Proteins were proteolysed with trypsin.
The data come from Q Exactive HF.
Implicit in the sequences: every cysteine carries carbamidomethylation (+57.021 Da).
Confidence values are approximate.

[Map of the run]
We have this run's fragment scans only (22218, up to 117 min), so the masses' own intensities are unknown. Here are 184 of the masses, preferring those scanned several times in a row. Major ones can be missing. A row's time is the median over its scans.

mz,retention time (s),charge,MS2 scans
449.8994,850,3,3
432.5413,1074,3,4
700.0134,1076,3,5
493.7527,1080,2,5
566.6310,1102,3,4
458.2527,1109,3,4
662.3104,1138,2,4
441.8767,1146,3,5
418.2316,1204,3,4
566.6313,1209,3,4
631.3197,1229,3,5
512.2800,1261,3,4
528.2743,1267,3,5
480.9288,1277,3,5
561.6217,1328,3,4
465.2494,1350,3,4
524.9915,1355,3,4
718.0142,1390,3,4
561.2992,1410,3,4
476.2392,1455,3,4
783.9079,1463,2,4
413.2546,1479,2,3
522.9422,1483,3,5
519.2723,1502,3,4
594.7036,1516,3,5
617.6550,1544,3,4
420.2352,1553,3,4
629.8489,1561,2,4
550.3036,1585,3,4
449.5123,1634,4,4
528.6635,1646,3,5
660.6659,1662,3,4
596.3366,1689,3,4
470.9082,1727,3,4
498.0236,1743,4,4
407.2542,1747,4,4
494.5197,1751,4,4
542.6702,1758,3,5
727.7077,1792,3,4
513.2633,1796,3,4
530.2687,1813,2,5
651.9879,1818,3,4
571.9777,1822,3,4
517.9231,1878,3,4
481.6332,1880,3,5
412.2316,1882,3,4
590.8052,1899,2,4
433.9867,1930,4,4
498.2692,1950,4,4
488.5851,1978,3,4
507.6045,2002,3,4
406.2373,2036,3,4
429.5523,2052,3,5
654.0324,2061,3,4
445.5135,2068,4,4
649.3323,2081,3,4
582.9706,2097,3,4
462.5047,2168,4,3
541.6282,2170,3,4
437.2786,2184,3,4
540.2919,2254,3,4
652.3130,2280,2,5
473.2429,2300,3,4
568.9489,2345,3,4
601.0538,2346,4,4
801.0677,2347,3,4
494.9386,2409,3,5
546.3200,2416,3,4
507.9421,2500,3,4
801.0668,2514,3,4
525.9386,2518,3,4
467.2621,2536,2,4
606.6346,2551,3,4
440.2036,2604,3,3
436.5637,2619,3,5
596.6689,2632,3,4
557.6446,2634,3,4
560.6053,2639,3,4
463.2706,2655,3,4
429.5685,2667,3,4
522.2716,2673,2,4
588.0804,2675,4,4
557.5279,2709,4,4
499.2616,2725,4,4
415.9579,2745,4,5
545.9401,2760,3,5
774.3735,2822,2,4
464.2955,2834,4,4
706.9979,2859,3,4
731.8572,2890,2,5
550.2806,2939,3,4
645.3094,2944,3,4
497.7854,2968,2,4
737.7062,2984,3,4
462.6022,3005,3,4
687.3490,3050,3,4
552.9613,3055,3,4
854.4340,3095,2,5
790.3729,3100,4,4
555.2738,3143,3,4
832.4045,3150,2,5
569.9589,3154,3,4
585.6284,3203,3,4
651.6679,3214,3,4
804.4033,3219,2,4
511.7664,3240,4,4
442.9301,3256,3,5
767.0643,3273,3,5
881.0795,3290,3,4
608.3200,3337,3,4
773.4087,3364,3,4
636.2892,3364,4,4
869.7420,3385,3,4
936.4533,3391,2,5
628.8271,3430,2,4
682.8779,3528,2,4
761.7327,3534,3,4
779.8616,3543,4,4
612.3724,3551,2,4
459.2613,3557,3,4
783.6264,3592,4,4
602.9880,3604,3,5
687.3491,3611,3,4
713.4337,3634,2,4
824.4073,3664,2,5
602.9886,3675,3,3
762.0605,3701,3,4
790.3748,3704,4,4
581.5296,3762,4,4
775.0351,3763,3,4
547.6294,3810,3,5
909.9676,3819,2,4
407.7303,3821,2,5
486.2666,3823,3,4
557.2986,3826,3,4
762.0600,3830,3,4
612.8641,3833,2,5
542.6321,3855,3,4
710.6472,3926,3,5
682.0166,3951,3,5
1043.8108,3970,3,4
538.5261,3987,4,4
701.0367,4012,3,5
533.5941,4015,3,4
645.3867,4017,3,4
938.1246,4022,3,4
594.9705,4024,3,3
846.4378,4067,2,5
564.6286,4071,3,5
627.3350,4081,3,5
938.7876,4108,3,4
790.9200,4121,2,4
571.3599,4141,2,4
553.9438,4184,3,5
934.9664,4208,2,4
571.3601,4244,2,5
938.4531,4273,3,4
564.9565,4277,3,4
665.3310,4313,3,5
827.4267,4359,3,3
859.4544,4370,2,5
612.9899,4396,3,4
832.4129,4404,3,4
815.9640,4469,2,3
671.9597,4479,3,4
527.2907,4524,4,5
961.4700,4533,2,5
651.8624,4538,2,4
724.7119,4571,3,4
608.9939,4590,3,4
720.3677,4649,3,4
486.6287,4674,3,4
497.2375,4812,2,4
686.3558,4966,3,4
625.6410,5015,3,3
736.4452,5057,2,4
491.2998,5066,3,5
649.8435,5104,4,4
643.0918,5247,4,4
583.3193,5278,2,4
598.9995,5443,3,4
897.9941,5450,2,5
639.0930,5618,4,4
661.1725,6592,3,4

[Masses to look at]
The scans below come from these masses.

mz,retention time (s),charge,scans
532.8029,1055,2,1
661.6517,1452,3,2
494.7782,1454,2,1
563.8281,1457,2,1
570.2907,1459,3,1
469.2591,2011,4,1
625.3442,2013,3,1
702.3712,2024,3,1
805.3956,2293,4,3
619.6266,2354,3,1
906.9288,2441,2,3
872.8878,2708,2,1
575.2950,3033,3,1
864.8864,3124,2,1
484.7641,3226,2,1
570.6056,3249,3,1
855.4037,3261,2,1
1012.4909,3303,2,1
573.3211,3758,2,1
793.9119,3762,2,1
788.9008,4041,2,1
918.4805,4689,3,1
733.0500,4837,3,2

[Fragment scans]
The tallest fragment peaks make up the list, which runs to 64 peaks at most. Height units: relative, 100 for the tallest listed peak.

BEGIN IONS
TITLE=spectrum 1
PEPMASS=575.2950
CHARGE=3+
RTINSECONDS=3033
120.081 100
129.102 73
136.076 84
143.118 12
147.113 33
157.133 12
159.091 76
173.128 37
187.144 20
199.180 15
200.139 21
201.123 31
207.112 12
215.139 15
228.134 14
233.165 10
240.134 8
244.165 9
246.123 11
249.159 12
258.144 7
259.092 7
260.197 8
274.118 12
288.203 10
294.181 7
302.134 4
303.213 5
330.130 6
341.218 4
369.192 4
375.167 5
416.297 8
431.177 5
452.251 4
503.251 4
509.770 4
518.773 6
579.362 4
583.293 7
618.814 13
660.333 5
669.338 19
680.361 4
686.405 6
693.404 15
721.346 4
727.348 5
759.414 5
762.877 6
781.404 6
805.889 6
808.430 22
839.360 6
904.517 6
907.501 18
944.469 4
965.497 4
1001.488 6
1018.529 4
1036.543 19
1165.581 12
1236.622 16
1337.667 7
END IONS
Candidates, best first:
1. LSWTAEEVDNYLKR, 99%
Interpreted peaks:
  303.21 y2 +KR
  416.30 y3 +L
  579.36 y4 +Y
  693.40 y5 +N
  808.43 y6 +D
  907.50 y7 +V
  1036.54 y8 +E
  518.77 y8²⁺
  1165.58 y9 +E
  583.29 y9²⁺
  1236.62 y10 +A
  618.81 y10²⁺
  1337.67 y11 +T
  669.34 y11²⁺
  805.89 y13²⁺ +SW
  201.12 b2 +LS
  200.14 y3-NH3²⁺
  1018.53 y8-H2O
  509.77 y8-H2O²⁺
  660.33 y11-H2O²⁺
  369.19 b3-H2O
  173.13 a2
  246.12 internal-SW-CO
  259.09 internal-EE
  274.12 internal-SW
  302.13 internal-TAE
  330.13 internal-AEE
  375.17 internal-SWT
  431.18 internal-TAEE
  136.08 Imm-Y
  159.09 Imm-W

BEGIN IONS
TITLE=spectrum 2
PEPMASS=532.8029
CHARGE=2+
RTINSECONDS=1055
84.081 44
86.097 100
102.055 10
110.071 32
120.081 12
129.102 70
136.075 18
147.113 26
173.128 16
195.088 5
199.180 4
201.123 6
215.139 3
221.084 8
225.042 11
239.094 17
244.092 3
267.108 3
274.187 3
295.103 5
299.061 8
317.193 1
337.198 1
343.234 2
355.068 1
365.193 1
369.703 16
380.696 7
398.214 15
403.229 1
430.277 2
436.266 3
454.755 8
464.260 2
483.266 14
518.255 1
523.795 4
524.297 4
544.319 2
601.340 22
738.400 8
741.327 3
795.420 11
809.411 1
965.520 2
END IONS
Candidates, best first:
1. VGIGHGNLAAR, 99%
Interpreted peaks:
  317.19 y3 +AAR
  430.28 y4 +L
  544.32 y5 +N
  601.34 y6 +G
  738.40 y7 +H
  369.70 y7²⁺
  795.42 y8 +G
  398.21 y8²⁺
  454.76 y9²⁺ +I
  965.52 y10 +G
  483.27 y10²⁺
  464.26 b5
  129.10 a2
  436.27 a5
  523.80 precursor-H2O²⁺
  195.09 internal-GH
  365.19 internal-GIGH
  86.10 Imm-L/I
  110.07 Imm-H
  524.30 precursor-H2O²⁺ isotope

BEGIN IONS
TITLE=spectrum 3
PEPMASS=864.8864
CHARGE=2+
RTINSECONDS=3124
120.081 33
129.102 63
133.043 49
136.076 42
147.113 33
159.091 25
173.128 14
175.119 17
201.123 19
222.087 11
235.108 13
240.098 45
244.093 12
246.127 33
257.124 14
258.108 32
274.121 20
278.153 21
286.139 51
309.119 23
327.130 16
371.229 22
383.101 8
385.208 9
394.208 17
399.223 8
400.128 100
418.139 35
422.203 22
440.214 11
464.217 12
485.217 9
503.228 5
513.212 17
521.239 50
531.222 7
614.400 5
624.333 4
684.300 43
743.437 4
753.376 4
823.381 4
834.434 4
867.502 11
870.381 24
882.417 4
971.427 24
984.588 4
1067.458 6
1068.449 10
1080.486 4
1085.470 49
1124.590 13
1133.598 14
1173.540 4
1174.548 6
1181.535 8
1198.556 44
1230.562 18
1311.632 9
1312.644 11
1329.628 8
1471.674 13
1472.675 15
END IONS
Candidates, best first:
1. EQCIINTWYGGEMK, 99%
Interpreted peaks:
  147.11 y1 +K
  278.15 y2 +M
  464.22 y4 +GE
  521.24 y5 +G
  684.30 y6 +Y
  870.38 y7 +W
  971.43 y8 +T
  1085.47 y9 +N
  1198.56 y10 +I
  1311.63 y11 +I
  1471.67 y12 +C
  258.11 b2 +EQ
  418.14 b3 +C
  531.22 b4 +I
  129.10 y1-H2O
  503.23 y5-H2O
  1067.46 y9-H2O
  1068.45 y9-NH3
  1181.54 y10-NH3
  240.10 b2-H2O
  400.13 b3-H2O
  513.21 b4-H2O
  244.09 internal-GGE
  246.13 internal-CI-CO
  274.12 internal-CI
  133.04 Imm-C(cam)
  136.08 Imm-Y
  159.09 Imm-W
  1312.64 y11 isotope
  1472.68 y12 isotope

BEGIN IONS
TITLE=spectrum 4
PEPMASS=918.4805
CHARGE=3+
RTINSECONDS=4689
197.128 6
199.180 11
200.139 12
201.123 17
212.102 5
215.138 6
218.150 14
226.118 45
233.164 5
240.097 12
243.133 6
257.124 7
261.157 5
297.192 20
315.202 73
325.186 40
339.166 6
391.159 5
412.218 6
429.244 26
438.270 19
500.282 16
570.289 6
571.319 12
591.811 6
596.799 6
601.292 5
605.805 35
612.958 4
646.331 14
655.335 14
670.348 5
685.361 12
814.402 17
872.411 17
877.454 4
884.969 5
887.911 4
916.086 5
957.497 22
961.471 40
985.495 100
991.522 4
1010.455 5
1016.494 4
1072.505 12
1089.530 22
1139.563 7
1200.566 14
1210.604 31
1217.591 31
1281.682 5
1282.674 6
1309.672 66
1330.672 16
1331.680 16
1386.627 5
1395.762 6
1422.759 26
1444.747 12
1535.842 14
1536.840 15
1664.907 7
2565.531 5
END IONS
Candidates, best first:
1. AAEELRDSIPGAVILQQFENAANPAK via the M+1 peak, 90%
Interpreted peaks:
  218.15 y2 +AK
  315.20 y3 +P
  429.24 y4 +N
  500.28 y5 +A
  571.32 y6 +A
  685.36 y7 +N
  814.40 y8 +E
  961.47 y9 +F
  1089.53 y10 +Q
  1217.59 y11 +Q
  1330.67 y12 +L
  670.35 b6
  872.41 b8 +DS
  985.50 b9 +I
  1139.56 b11 +PG
  570.29 b11²⁺
  1210.60 b12 +A
  605.81 b12²⁺
  1309.67 b13 +V
  655.34 b13²⁺
  1422.76 b14 +I
  1535.84 b15 +L
  200.14 y2-H2O
  201.12 y2-NH3
  297.19 y3-H2O
  412.22 y4-NH3
  1072.51 y10-NH3
  1200.57 y11-NH3
  596.80 b12-H2O²⁺
  646.33 b13-H2O²⁺
  957.50 a9
  1281.68 a13
  212.10 internal-NP
  215.14 internal-EL-CO
  226.12 internal-PGA
  243.13 internal-EL
  257.12 internal-QQ
  325.19 internal-PGAV
  391.16 internal-FEN
  438.27 internal-PGAVI
  1331.68 y12 isotope
  1536.84 b15 isotope

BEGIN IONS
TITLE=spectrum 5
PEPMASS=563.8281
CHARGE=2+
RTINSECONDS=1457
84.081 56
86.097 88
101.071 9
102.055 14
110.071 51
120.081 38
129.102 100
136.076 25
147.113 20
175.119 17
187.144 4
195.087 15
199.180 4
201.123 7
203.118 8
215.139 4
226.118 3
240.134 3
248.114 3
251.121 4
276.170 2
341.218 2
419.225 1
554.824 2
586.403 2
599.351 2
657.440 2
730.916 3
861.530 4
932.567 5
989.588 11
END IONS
Candidates, best first:
1. HGAGFAGLLKR, 99%
Interpreted peaks:
  175.12 y1 +R
  586.40 y5
  657.44 y6 +A
  861.53 y8 +GF
  932.57 y9 +A
  989.59 y10 +G
  195.09 b2 +HG
  248.11 b3-H2O
  554.82 precursor-H2O²⁺
  84.08 Imm-K-NH3
  86.10 Imm-L/I
  110.07 Imm-H
  120.08 Imm-F

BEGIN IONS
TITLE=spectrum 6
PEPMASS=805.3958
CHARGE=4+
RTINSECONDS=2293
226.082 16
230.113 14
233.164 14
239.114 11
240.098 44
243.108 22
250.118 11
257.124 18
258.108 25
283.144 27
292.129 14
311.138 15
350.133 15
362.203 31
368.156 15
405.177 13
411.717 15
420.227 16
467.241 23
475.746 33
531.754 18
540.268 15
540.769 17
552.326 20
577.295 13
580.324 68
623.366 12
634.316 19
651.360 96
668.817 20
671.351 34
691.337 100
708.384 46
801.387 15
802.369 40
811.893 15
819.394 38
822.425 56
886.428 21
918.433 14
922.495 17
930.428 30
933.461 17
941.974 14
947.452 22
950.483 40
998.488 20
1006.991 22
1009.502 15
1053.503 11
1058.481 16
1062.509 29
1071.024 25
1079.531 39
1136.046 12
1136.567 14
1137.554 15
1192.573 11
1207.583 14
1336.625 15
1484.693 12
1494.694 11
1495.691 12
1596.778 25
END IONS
Candidates, best first:
1. RFYLAGNQEQEFLKYQQQQQGGSQSQK, 99%
Interpreted peaks:
  362.20 y3 +SQK
  577.30 y5 +SQ
  634.32 y6 +G
  691.34 y7 +G
  819.39 y8 +Q
  947.45 y9 +Q
  1494.69 y13
  811.89 y14²⁺ +K
  941.97 y16²⁺ +FL
  467.24 b3 +RFY
  580.32 b4 +L
  651.36 b5 +A
  708.38 b6 +G
  822.43 b7 +N
  411.72 b7²⁺
  950.48 b8 +Q
  475.75 b8²⁺
  1079.53 b9 +E
  540.27 b9²⁺
  1207.58 b10 +Q
  1336.63 b11 +E
  668.82 b11²⁺
  1596.78 b13 +FL
  1136.57 b18²⁺
  801.39 y8-H2O
  802.37 y8-NH3
  930.43 y9-NH3
  1058.48 y10-NH3
  933.46 b8-NH3
  1062.51 b9-NH3
  531.75 b9-NH3²⁺
  552.33 a4
  623.37 a5
  922.50 a8
  230.11 internal-QE-CO
  240.10 internal-QE-H2O
  243.11 internal-NQ
  257.12 internal-QQ
  258.11 internal-QE
  283.14 internal-FY-CO
  292.13 internal-YQ
  311.14 internal-FY
  405.18 internal-QEF
  420.23 internal-KYQ
  540.77 b9²⁺ isotope
  1495.69 y13 isotope

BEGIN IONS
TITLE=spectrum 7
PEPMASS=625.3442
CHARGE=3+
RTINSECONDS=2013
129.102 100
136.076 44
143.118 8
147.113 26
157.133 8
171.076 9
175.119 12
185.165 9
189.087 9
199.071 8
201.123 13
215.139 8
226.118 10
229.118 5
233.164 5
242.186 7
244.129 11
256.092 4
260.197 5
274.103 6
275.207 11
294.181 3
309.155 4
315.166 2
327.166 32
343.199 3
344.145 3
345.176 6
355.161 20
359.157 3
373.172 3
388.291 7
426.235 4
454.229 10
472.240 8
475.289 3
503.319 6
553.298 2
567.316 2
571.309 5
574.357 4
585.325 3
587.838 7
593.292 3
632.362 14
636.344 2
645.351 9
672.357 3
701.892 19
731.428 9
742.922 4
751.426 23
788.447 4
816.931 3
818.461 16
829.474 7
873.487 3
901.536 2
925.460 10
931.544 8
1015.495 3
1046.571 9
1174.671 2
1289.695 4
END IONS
Candidates, best first:
1. ESGVVLDKDLSVEDLKK, 99%
Interpreted peaks:
  147.11 y1 +K
  275.21 y2 +K
  388.29 y3 +L
  503.32 y4 +D
  632.36 y5 +E
  731.43 y6 +V
  818.46 y7 +S
  931.54 y8 +L
  1046.57 y9 +D
  1174.67 y10 +K
  587.84 y10²⁺
  1289.70 y11 +D
  645.35 y11²⁺
  701.89 y12²⁺ +L
  751.43 y13²⁺ +V
  829.47 y15²⁺ +GV
  274.10 b3 +ESG
  373.17 b4 +V
  472.24 b5 +V
  585.33 b6 +L
  129.10 y1-H2O
  636.34 y11-H2O²⁺
  199.07 b2-H2O
  256.09 b3-H2O
  355.16 b4-H2O
  454.23 b5-H2O
  567.32 b6-H2O
  925.46 b9-H2O
  189.09 a2
  345.18 a4
  201.12 internal-LS
  229.12 internal-LD
  242.19 internal-LK
  244.13 internal-DK
  343.20 internal-SGVV
  344.15 internal-VED
  359.16 internal-DKD

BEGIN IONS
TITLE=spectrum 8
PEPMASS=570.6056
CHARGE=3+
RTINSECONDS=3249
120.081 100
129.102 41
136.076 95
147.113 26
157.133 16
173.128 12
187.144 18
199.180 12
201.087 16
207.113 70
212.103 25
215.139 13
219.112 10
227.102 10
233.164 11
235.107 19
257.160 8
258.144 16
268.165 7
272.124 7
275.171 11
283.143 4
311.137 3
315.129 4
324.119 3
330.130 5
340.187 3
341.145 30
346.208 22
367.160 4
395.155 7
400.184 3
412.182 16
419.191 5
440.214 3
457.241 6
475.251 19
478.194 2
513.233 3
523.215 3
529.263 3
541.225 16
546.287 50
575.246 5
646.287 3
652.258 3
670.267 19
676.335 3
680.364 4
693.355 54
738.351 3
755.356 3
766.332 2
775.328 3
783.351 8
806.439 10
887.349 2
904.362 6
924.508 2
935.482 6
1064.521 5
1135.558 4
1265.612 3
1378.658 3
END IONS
Candidates, best first:
1. AYPNEAEELFAEAQK, 99%
Interpreted peaks:
  147.11 y1 +K
  275.17 y2 +Q
  346.21 y3 +A
  475.25 y4 +E
  546.29 y5 +A
  693.36 y6 +F
  806.44 y7 +L
  935.48 y8 +E
  1064.52 y9 +E
  1135.56 y10 +A
  1378.66 y12 +NE
  738.35 y13²⁺ +P
  235.11 b2 +AY
  575.25 b5 +PNE
  646.29 b6 +A
  775.33 b7 +E
  904.36 b8 +E
  129.10 y1-H2O
  257.16 y2-H2O
  258.14 y2-NH3
  457.24 y4-H2O
  529.26 y5-NH3
  676.34 y6-NH3
  887.35 b8-NH3
  207.11 a2
  201.09 internal-EA
  212.10 internal-PN
  219.11 internal-FA
  272.12 internal-AEA
  315.13 internal-NEA
  330.13 internal-EAE
  341.15 internal-PNE
  400.18 internal-AEAQ
  412.18 internal-PNEA
  419.19 internal-FAEA
  541.23 internal-PNEAE
  670.27 internal-PNEAEE
  120.08 Imm-F
  136.08 Imm-Y

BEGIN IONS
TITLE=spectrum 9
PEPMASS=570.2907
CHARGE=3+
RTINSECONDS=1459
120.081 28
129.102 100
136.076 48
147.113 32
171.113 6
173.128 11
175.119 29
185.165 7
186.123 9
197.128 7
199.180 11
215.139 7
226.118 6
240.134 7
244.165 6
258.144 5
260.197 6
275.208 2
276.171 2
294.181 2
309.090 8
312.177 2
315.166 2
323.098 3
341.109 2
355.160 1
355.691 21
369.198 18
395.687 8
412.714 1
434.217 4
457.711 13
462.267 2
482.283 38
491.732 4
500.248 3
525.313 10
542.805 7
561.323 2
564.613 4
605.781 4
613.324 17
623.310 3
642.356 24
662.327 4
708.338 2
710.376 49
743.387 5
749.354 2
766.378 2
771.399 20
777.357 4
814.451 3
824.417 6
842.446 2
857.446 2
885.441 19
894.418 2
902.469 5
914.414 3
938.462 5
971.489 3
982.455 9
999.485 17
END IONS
Candidates, best first:
1. RVDSLAENNPMLGHR, 99%
Interpreted peaks:
  175.12 y1 +R
  312.18 y2 +H
  369.20 y3 +G
  482.28 y4 +L
  613.32 y5 +M
  710.38 y6 +P
  355.69 y6²⁺
  824.42 y7 +N
  412.71 y7²⁺
  938.46 y8 +N
  642.36 b6
  771.40 b7 +E
  885.44 b8 +N
  999.49 b9 +N
  500.25 b9²⁺
  120.08 b2-NH3²⁺
  434.22 b8-H2O²⁺
  982.46 b9-NH3
  491.73 b9-NH3²⁺
  605.78 b11-NH3²⁺
  662.33 b12-NH3²⁺
  857.45 a8
  971.49 a9
  564.61 precursor-NH3³⁺
  171.11 internal-LG

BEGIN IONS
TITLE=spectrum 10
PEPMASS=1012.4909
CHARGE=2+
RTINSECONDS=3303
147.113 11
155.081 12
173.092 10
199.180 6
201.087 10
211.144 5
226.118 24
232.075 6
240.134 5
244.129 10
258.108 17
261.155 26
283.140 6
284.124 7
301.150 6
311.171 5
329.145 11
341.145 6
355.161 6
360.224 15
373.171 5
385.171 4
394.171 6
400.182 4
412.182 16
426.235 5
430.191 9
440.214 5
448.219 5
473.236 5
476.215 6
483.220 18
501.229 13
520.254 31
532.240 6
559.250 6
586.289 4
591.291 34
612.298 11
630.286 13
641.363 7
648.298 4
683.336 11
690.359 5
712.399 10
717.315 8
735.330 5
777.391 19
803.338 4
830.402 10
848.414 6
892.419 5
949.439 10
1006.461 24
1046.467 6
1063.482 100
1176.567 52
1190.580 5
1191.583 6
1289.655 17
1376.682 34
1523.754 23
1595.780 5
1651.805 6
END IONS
Candidates, best first:
1. ATAEGAFSLIGGGDSVACVNK, 99%
Interpreted peaks:
  147.11 y1 +K
  261.16 y2 +N
  360.22 y3 +V
  520.25 y4 +C
  591.29 y5 +A
  690.36 y6 +V
  777.39 y7 +S
  892.42 y8 +D
  949.44 y9 +G
  1006.46 y10 +G
  1063.48 y11 +G
  532.24 y11²⁺
  1176.57 y12 +I
  1289.66 y13 +L
  1376.68 y14 +S
  1523.75 y15 +F
  1651.81 y17 +GA
  173.09 b2 +AT
  244.13 b3 +A
  373.17 b4 +E
  430.19 b5 +G
  501.23 b6 +A
  648.30 b7 +F
  735.33 b8 +S
  848.41 b9 +L
  155.08 b2-H2O
  226.12 b3-H2O
  355.16 b4-H2O
  412.18 b5-H2O
  483.22 b6-H2O
  630.29 b7-H2O
  717.32 b8-H2O
  830.40 b9-H2O
  473.24 a6
  201.09 internal-AE
  232.08 internal-AC
  258.11 internal-AEG
  329.15 internal-AEGA

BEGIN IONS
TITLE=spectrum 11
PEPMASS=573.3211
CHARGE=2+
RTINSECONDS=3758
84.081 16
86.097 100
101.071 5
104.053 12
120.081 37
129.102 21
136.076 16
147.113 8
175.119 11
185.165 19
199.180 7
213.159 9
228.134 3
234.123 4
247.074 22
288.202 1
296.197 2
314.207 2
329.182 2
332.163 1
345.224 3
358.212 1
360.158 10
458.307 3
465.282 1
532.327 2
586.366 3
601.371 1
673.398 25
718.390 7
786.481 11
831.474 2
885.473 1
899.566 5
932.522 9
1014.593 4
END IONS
Candidates, best first:
1. MDLLSQIVAR, 99%
Interpreted peaks:
  175.12 y1 +R
  345.22 y3 +VA
  458.31 y4 +I
  586.37 y5 +Q
  673.40 y6 +S
  786.48 y7 +L
  899.57 y8 +L
  1014.59 y9 +D
  247.07 b2 +MD
  360.16 b3 +L
  332.16 a3
  329.18 internal-LSQ
  86.10 Imm-L/I
  101.07 Imm-Q
  104.05 Imm-M
Probable second peptide in the scan: IVTLGEIMLR, 2+, precursor 572.84. Ions: b2 213.16, y2 288.20, b3 314.21, y4 532.33, y6 718.39, y7 831.47, y8 932.52

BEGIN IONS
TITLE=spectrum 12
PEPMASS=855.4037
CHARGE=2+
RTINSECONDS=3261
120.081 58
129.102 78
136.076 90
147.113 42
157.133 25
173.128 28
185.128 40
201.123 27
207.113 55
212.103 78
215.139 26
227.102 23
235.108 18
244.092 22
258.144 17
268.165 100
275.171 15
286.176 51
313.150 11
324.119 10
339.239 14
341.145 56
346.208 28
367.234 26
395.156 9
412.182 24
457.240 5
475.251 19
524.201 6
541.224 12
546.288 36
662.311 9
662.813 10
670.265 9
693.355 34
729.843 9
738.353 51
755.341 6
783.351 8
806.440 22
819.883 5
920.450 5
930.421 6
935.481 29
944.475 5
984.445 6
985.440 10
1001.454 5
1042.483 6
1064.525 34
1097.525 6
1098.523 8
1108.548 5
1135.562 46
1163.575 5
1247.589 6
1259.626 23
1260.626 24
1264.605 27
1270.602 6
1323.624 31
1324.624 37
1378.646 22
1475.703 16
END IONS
The same neutral mass as scan 8, in a different charge state and at about the same time. Shared peaks include scan 8's y5, y6, y7, y8, y9, y10, y12 and y13²⁺.
Candidates, best first:
1. AYPNEAEELFAEAQK, 99%
Interpreted peaks:
  147.11 y1 +K
  275.17 y2 +Q
  346.21 y3 +A
  475.25 y4 +E
  546.29 y5 +A
  693.36 y6 +F
  806.44 y7 +L
  935.48 y8 +E
  1064.53 y9 +E
  1135.56 y10 +A
  1264.61 y11 +E
  1378.65 y12 +N
  1475.70 y13 +P
  738.35 y13²⁺
  819.88 y14²⁺ +Y
  235.11 b2 +AY
  129.10 y1-H2O
  258.14 y2-NH3
  457.24 y4-H2O
  1247.59 y11-NH3
  729.84 y13-NH3²⁺
  207.11 a2
  212.10 internal-PN
  244.09 internal-NE
  341.15 internal-PNE
  412.18 internal-PNEA
  541.22 internal-PNEAE
  670.27 internal-PNEAEE
  120.08 Imm-F
  136.08 Imm-Y

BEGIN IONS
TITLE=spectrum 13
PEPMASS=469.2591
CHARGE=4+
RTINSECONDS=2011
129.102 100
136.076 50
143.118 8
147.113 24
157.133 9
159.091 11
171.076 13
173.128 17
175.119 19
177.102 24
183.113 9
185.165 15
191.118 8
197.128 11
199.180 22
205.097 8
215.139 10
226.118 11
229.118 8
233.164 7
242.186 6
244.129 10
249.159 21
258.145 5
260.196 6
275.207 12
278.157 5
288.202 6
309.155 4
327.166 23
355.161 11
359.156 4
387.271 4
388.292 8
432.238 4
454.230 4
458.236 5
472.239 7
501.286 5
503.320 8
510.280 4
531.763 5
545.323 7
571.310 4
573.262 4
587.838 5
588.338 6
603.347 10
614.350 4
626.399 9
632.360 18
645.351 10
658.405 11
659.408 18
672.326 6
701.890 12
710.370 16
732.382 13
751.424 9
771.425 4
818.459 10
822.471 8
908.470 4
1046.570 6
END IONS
The same neutral mass as scan 7, in a different charge state and at about the same time. The peaks in common include scan 7's y4, y5, y7, y9, y10²⁺, y11²⁺, y12²⁺ and y13²⁺.
Candidates, best first:
1. ESGVVLDKDLSVEDLKK, 99%
Interpreted peaks:
  147.11 y1 +K
  275.21 y2 +K
  388.29 y3 +L
  503.32 y4 +D
  632.36 y5 +E
  818.46 y7 +SV
  1046.57 y9 +DL
  587.84 y10²⁺ +K
  645.35 y11²⁺ +D
  701.89 y12²⁺ +L
  751.42 y13²⁺ +V
  501.29 y13³⁺
  472.24 b5
  129.10 y1-H2O
  614.35 y5-H2O
  355.16 b4-H2O
  454.23 b5-H2O
  226.12 internal-SGV-H2O
  244.13 internal-SGV
  359.16 internal-DKD
  588.34 y10²⁺ isotope

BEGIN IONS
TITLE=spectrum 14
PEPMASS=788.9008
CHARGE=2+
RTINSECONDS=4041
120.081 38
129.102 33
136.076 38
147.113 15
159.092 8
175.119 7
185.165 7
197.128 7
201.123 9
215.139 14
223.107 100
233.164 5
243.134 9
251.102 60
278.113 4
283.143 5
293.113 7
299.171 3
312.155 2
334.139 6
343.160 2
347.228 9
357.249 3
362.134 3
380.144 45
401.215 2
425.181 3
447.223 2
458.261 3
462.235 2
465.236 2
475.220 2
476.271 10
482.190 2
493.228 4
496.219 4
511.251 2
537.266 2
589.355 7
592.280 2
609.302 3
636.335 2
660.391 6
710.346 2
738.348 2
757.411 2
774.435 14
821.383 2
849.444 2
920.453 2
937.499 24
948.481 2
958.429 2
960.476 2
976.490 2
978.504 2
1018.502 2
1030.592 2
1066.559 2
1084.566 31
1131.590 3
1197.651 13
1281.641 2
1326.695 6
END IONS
Candidates, best first:
1. SYEIFYNALETVK, 99%
Interpreted peaks:
  147.11 y1 +K
  347.23 y3 +TV
  476.27 y4 +E
  589.36 y5 +L
  660.39 y6 +A
  774.44 y7 +N
  937.50 y8 +Y
  1084.57 y9 +F
  1197.65 y10 +I
  1326.70 y11 +E
  251.10 b2 +SY
  380.14 b3 +E
  493.23 b4 +I
  129.10 y1-H2O
  458.26 y4-H2O
  757.41 y7-NH3
  1066.56 y9-H2O
  362.13 b3-H2O
  475.22 b4-H2O
  223.11 a2
  465.24 a4
  201.12 internal-TV
  215.14 internal-EI-CO
  243.13 internal-EI
  278.11 internal-YN
  293.11 internal-YE
  299.17 internal-NAL
  425.18 internal-FYN
  462.24 internal-YNAL
  496.22 internal-FYNA
  120.08 Imm-F
  136.08 Imm-Y

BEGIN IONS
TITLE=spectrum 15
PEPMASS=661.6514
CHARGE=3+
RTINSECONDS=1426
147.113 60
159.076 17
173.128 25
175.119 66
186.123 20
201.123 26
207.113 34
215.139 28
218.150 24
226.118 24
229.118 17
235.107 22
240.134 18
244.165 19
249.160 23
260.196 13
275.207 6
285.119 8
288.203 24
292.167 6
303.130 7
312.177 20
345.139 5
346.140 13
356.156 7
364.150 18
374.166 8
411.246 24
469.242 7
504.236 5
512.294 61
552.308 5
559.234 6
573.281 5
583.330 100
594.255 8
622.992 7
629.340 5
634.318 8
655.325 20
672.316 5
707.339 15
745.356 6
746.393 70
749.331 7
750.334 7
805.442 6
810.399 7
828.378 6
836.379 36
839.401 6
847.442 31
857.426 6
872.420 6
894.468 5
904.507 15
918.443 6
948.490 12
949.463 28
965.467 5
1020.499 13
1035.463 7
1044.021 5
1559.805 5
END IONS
Candidates, best first:
1. FSELKEDGETTYATVHR, 99%
Interpreted peaks:
  175.12 y1 +R
  312.18 y2 +H
  411.25 y3 +V
  512.29 y4 +T
  583.33 y5 +A
  292.17 y5²⁺
  746.39 y6 +Y
  847.44 y7 +T
  948.49 y8 +T
  810.40 y14²⁺
  918.44 y16²⁺ +SE
  235.11 b2 +FS
  364.15 b3 +E
  1035.46 b9
  346.14 b3-H2O
  207.11 a2
  173.13 internal-TV-CO
  201.12 internal-TV

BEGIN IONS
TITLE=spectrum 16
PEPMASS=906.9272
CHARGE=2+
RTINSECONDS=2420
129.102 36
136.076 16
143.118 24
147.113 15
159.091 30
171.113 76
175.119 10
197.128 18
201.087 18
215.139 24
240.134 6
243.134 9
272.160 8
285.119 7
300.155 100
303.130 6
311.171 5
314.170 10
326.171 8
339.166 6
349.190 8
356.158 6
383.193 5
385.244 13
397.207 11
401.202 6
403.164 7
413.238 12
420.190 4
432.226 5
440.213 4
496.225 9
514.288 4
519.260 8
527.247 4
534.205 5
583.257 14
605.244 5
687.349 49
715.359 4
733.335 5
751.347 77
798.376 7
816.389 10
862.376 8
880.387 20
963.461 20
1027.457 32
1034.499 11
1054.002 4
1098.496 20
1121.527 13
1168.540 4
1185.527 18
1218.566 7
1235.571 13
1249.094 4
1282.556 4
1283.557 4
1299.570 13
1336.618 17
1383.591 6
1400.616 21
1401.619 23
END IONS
Candidates, best first:
1. VAEITNSAFEPSSMMAK, 99%
Interpreted peaks:
  147.11 y1 +K
  349.19 y3 +MA
  751.35 y7
  880.39 y8 +E
  1027.46 y9 +F
  1098.50 y10 +A
  1185.53 y11 +S
  1299.57 y12 +N
  1400.62 y13 +T
  171.11 b2 +VA
  300.16 b3 +E
  413.24 b4 +I
  514.29 b5 +T
  715.36 b7 +NS
  129.10 y1-H2O
  733.34 y7-H2O
  862.38 y8-H2O
  1383.59 y13-NH3
  143.12 a2
  272.16 a3
  385.24 a4
  197.13 internal-IT-H2O
  201.09 internal-AE
  215.14 internal-IT
  243.13 internal-EI
  285.12 internal-TNS-H2O
  303.13 internal-TNS
  314.17 internal-AEI
  403.16 internal-PSSM
  420.19 internal-NSAF
  534.21 internal-PSSMM
  605.24 internal-PSSMMA
  1401.62 y13 isotope

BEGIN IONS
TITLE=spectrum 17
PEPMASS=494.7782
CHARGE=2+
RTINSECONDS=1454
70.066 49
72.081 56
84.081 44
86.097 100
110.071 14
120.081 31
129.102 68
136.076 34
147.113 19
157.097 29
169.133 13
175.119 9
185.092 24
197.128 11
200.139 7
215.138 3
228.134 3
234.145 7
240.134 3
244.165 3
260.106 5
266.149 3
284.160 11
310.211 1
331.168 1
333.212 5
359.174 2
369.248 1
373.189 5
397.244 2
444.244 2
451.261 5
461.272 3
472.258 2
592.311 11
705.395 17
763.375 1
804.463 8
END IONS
Candidates, best first:
1. SPVIMQVSK, 99%
Interpreted peaks:
  147.11 y1 +K
  234.15 y2 +S
  333.21 y3 +V
  461.27 y4 +Q
  592.31 y5 +M
  705.40 y6 +I
  804.46 y7 +V
  451.26 y8²⁺ +P
  185.09 b2 +SP
  284.16 b3 +V
  397.24 b4 +I
  129.10 y1-H2O
  444.24 y4-NH3
  266.15 b3-H2O
  157.10 a2
  369.25 a4
  169.13 internal-PV-CO
  197.13 internal-PV
  200.14 internal-QV-CO
  228.13 internal-QV
  260.11 internal-MQ
  310.21 internal-PVI
  359.17 internal-MQV
  373.19 internal-IMQ
  472.26 internal-VIMQ
  70.07 Imm-P
  72.08 Imm-V
  84.08 Imm-K-NH3
  86.10 Imm-L/I

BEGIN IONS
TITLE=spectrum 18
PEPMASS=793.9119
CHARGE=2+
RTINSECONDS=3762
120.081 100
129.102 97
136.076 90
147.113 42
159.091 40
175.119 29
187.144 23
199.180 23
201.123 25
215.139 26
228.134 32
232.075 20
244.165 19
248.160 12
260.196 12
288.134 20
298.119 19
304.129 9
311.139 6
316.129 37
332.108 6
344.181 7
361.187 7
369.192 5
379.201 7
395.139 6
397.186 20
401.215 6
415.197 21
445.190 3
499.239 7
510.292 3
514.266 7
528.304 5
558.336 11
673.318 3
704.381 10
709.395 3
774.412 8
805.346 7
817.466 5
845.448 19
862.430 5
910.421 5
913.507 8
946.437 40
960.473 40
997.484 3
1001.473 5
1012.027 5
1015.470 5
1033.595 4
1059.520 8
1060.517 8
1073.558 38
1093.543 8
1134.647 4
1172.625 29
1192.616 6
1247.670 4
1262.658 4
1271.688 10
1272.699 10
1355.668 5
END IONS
Candidates, best first:
1. EWVVIDATDQVVGR, 99%
Interpreted peaks:
  175.12 y1 +R
  558.34 y5
  774.41 y7 +TD
  845.45 y8 +A
  960.47 y9 +D
  1073.56 y10 +I
  1172.63 y11 +V
  1271.69 y12 +V
  316.13 b2 +EW
  415.20 b3 +V
  514.27 b4 +V
  298.12 b2-H2O
  397.19 b3-H2O
  288.13 a2
  159.09 Imm-W
  1272.70 y12 isotope

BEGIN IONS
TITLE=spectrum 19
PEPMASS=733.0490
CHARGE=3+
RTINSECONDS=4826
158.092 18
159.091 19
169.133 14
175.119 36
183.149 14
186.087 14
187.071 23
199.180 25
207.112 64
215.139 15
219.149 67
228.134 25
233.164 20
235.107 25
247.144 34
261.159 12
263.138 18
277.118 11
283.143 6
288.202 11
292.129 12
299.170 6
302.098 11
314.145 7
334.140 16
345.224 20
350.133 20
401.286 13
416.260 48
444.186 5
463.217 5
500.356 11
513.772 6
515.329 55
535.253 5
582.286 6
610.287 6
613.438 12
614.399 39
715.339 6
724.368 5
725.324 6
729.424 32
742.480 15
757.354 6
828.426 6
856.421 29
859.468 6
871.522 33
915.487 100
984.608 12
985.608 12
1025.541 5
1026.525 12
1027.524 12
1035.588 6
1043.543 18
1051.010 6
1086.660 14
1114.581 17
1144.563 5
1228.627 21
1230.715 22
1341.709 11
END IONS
Candidates, best first: not identified

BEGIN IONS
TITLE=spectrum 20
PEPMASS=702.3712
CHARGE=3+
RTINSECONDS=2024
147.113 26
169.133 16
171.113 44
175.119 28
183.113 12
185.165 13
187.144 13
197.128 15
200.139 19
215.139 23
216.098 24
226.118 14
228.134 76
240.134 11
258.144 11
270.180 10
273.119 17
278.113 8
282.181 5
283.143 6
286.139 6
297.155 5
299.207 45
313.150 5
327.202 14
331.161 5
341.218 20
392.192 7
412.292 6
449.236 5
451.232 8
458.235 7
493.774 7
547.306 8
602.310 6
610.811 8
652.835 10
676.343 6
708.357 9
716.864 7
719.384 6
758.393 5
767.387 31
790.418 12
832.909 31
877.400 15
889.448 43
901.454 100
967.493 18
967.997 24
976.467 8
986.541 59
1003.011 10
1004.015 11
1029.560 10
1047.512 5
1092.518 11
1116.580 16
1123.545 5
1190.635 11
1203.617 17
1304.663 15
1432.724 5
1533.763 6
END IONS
Candidates, best first:
1. VAGVLMTQTSSKPGAEMQIR via the M+1 peak, 99%
Interpreted peaks:
  175.12 y1 +R
  547.31 y4 +MQI
  676.34 y5 +E
  901.45 y8 +PGA
  451.23 y8²⁺
  1116.58 y10 +SK
  602.31 y11²⁺ +S
  1304.66 y12 +T
  652.84 y12²⁺
  1432.72 y13 +Q
  716.86 y13²⁺
  1533.76 y14 +T
  767.39 y14²⁺
  832.91 y15²⁺ +M
  889.45 y16²⁺ +L
  967.49 y18²⁺ +GV
  1003.01 y19²⁺ +A
  171.11 b2 +VA
  228.13 b3 +G
  327.20 b4 +V
  708.36 y13-NH3²⁺
  200.14 a3
  299.21 a4
  226.12 internal-PGA
  270.18 internal-GVL
  313.15 internal-TQT-H2O
  331.16 internal-TQT
  341.22 internal-AGVL
  968.00 y18²⁺ isotope

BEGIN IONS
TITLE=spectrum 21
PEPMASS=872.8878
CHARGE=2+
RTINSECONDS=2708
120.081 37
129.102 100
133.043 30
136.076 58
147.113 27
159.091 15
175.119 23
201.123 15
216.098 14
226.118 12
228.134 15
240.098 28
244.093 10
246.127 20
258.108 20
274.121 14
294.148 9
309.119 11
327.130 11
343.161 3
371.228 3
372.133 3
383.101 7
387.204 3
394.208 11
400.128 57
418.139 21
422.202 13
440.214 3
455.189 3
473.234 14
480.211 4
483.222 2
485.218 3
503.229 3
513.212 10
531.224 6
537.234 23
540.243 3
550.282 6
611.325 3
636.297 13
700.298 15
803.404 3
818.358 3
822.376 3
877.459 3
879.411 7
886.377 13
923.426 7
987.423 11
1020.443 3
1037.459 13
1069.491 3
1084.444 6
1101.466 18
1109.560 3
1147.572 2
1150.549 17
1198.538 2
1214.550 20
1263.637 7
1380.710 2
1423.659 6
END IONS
Compared with scan 3, the neutral mass is about 16.00 Da heavier. Shared peaks include that scan's b2, b3, b4 and y1. Moved by the same mass: scan 3's y2 to 294.15, y4 to 480.21, y5 to 537.23, y6 to 700.30, y7 to 886.38.
Candidates, best first:
1. EQCIINTWYGGEM(+15.99)K, 99%
Interpreted peaks:
  147.11 y1 +K
  294.15 y2 +M(+15.99)
  480.21 y4 +GE
  537.23 y5 +G
  700.30 y6 +Y
  886.38 y7 +W
  987.42 y8 +T
  1101.47 y9 +N
  1214.55 y10 +I
  258.11 b2 +EQ
  418.14 b3 +C
  531.22 b4 +I
  129.10 y1-H2O
  473.23 y5-CH4SO
  636.30 y6-CH4SO
  822.38 y7-CH4SO
  923.43 y8-CH4SO
  1084.44 y9-NH3
  1150.55 y10-CH4SO
  1263.64 y11-CH4SO
  1423.66 y12-CH4SO
  240.10 b2-H2O
  400.13 b3-H2O
  513.21 b4-H2O
  503.23 a4
  216.10 internal-NT
  228.13 internal-IN
  244.09 internal-GGE
  246.13 internal-CI-CO
  274.12 internal-CI
  387.20 internal-CII
  133.04 Imm-C(cam)
  136.08 Imm-Y
  159.09 Imm-W

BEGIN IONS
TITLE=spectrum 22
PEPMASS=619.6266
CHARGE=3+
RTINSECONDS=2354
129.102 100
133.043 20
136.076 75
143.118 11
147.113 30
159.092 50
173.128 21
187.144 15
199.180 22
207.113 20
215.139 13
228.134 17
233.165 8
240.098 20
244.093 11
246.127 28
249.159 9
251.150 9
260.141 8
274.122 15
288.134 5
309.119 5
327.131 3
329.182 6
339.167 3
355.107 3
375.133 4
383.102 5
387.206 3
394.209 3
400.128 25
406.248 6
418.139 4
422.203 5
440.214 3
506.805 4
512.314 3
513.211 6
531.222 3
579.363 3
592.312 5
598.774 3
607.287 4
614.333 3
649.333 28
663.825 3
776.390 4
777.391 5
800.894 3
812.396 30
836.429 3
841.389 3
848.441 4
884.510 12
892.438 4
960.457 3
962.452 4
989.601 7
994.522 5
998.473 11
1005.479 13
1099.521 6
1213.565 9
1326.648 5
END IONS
Relative to scan 3, the neutral mass is about 128.10 Da heavier. Recurring here: that scan's b3, b4 and y1. Moved by the same mass: that scan's y2 to 406.25 (y3 here), y4 to 592.31 (y5 here), y5 to 649.33 (y6 here), y6 to 812.40 (y7 here), y7 to 998.47 (y8 here).
Candidates, best first:
1. EQCIINTWYGGEMKK, 99%
Interpreted peaks:
  147.11 y1 +K
  406.25 y3 +MK
  592.31 y5 +GE
  649.33 y6 +G
  812.40 y7 +Y
  998.47 y8 +W
  1099.52 y9 +T
  1213.57 y10 +N
  607.29 y10²⁺
  1326.65 y11 +I
  663.83 y11²⁺
  418.14 b3 +EQC
  531.22 b4 +I
  129.10 y1-H2O
  598.77 y10-NH3²⁺
  240.10 b2-H2O
  400.13 b3-H2O
  513.21 b4-H2O
  841.39 b7-H2O
  228.13 internal-IN
  244.09 internal-GGE
  246.13 internal-CI-CO
  260.14 internal-MK
  274.12 internal-CI
  288.13 internal-TW
  329.18 internal-INT
  375.13 internal-GGEM
  387.21 internal-CII
  133.04 Imm-C(cam)
  136.08 Imm-Y
  159.09 Imm-W

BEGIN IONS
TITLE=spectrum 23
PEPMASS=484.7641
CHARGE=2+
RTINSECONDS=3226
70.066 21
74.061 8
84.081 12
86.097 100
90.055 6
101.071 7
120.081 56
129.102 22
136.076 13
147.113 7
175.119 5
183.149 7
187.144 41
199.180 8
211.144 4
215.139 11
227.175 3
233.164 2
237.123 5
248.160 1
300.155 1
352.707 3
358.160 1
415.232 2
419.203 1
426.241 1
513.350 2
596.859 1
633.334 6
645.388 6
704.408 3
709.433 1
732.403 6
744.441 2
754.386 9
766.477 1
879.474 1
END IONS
Candidates, best first:
1. TLFRDVFA, 30%
2. none of these, 70%
Interpreted peaks:
  90.06 y1 +A
  237.12 y2 +F
  754.39 y6
  215.14 b2 +TL
  633.33 b5 +FRD
  732.40 b6 +V
  879.47 b7 +F
  74.06 a1
  187.14 a2
  704.41 a6
  419.20 internal-FRD
  86.10 Imm-L/I
  120.08 Imm-F

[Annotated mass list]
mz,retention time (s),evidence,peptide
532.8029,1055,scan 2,VGIGHGNLAAR
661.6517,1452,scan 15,FSELKEDGETTYATVHR
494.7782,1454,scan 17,SPVIMQVSK
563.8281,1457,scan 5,HGAGFAGLLKR
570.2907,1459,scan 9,RVDSLAENNPMLGHR
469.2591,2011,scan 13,ESGVVLDKDLSVEDLKK
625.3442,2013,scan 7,ESGVVLDKDLSVEDLKK
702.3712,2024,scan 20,VAGVLMTQTSSKPGAEMQIR via the M+1 peak
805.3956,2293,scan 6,RFYLAGNQEQEFLKYQQQQQGGSQSQK
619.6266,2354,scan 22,EQCIINTWYGGEMKK
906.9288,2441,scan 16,VAEITNSAFEPSSMMAK
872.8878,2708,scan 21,EQCIINTWYGGEM(+15.99)K
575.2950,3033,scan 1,LSWTAEEVDNYLKR
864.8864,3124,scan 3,EQCIINTWYGGEMK
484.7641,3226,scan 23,TLFRDVFA (only a guess)
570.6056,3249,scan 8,AYPNEAEELFAEAQK
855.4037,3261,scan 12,AYPNEAEELFAEAQK
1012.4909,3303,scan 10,ATAEGAFSLIGGGDSVACVNK
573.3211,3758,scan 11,MDLLSQIVAR
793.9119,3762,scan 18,EWVVIDATDQVVGR
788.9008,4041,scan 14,SYEIFYNALETVK
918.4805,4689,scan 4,AAEELRDSIPGAVILQQFENAANPAK via the M+1 peak
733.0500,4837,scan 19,unassigned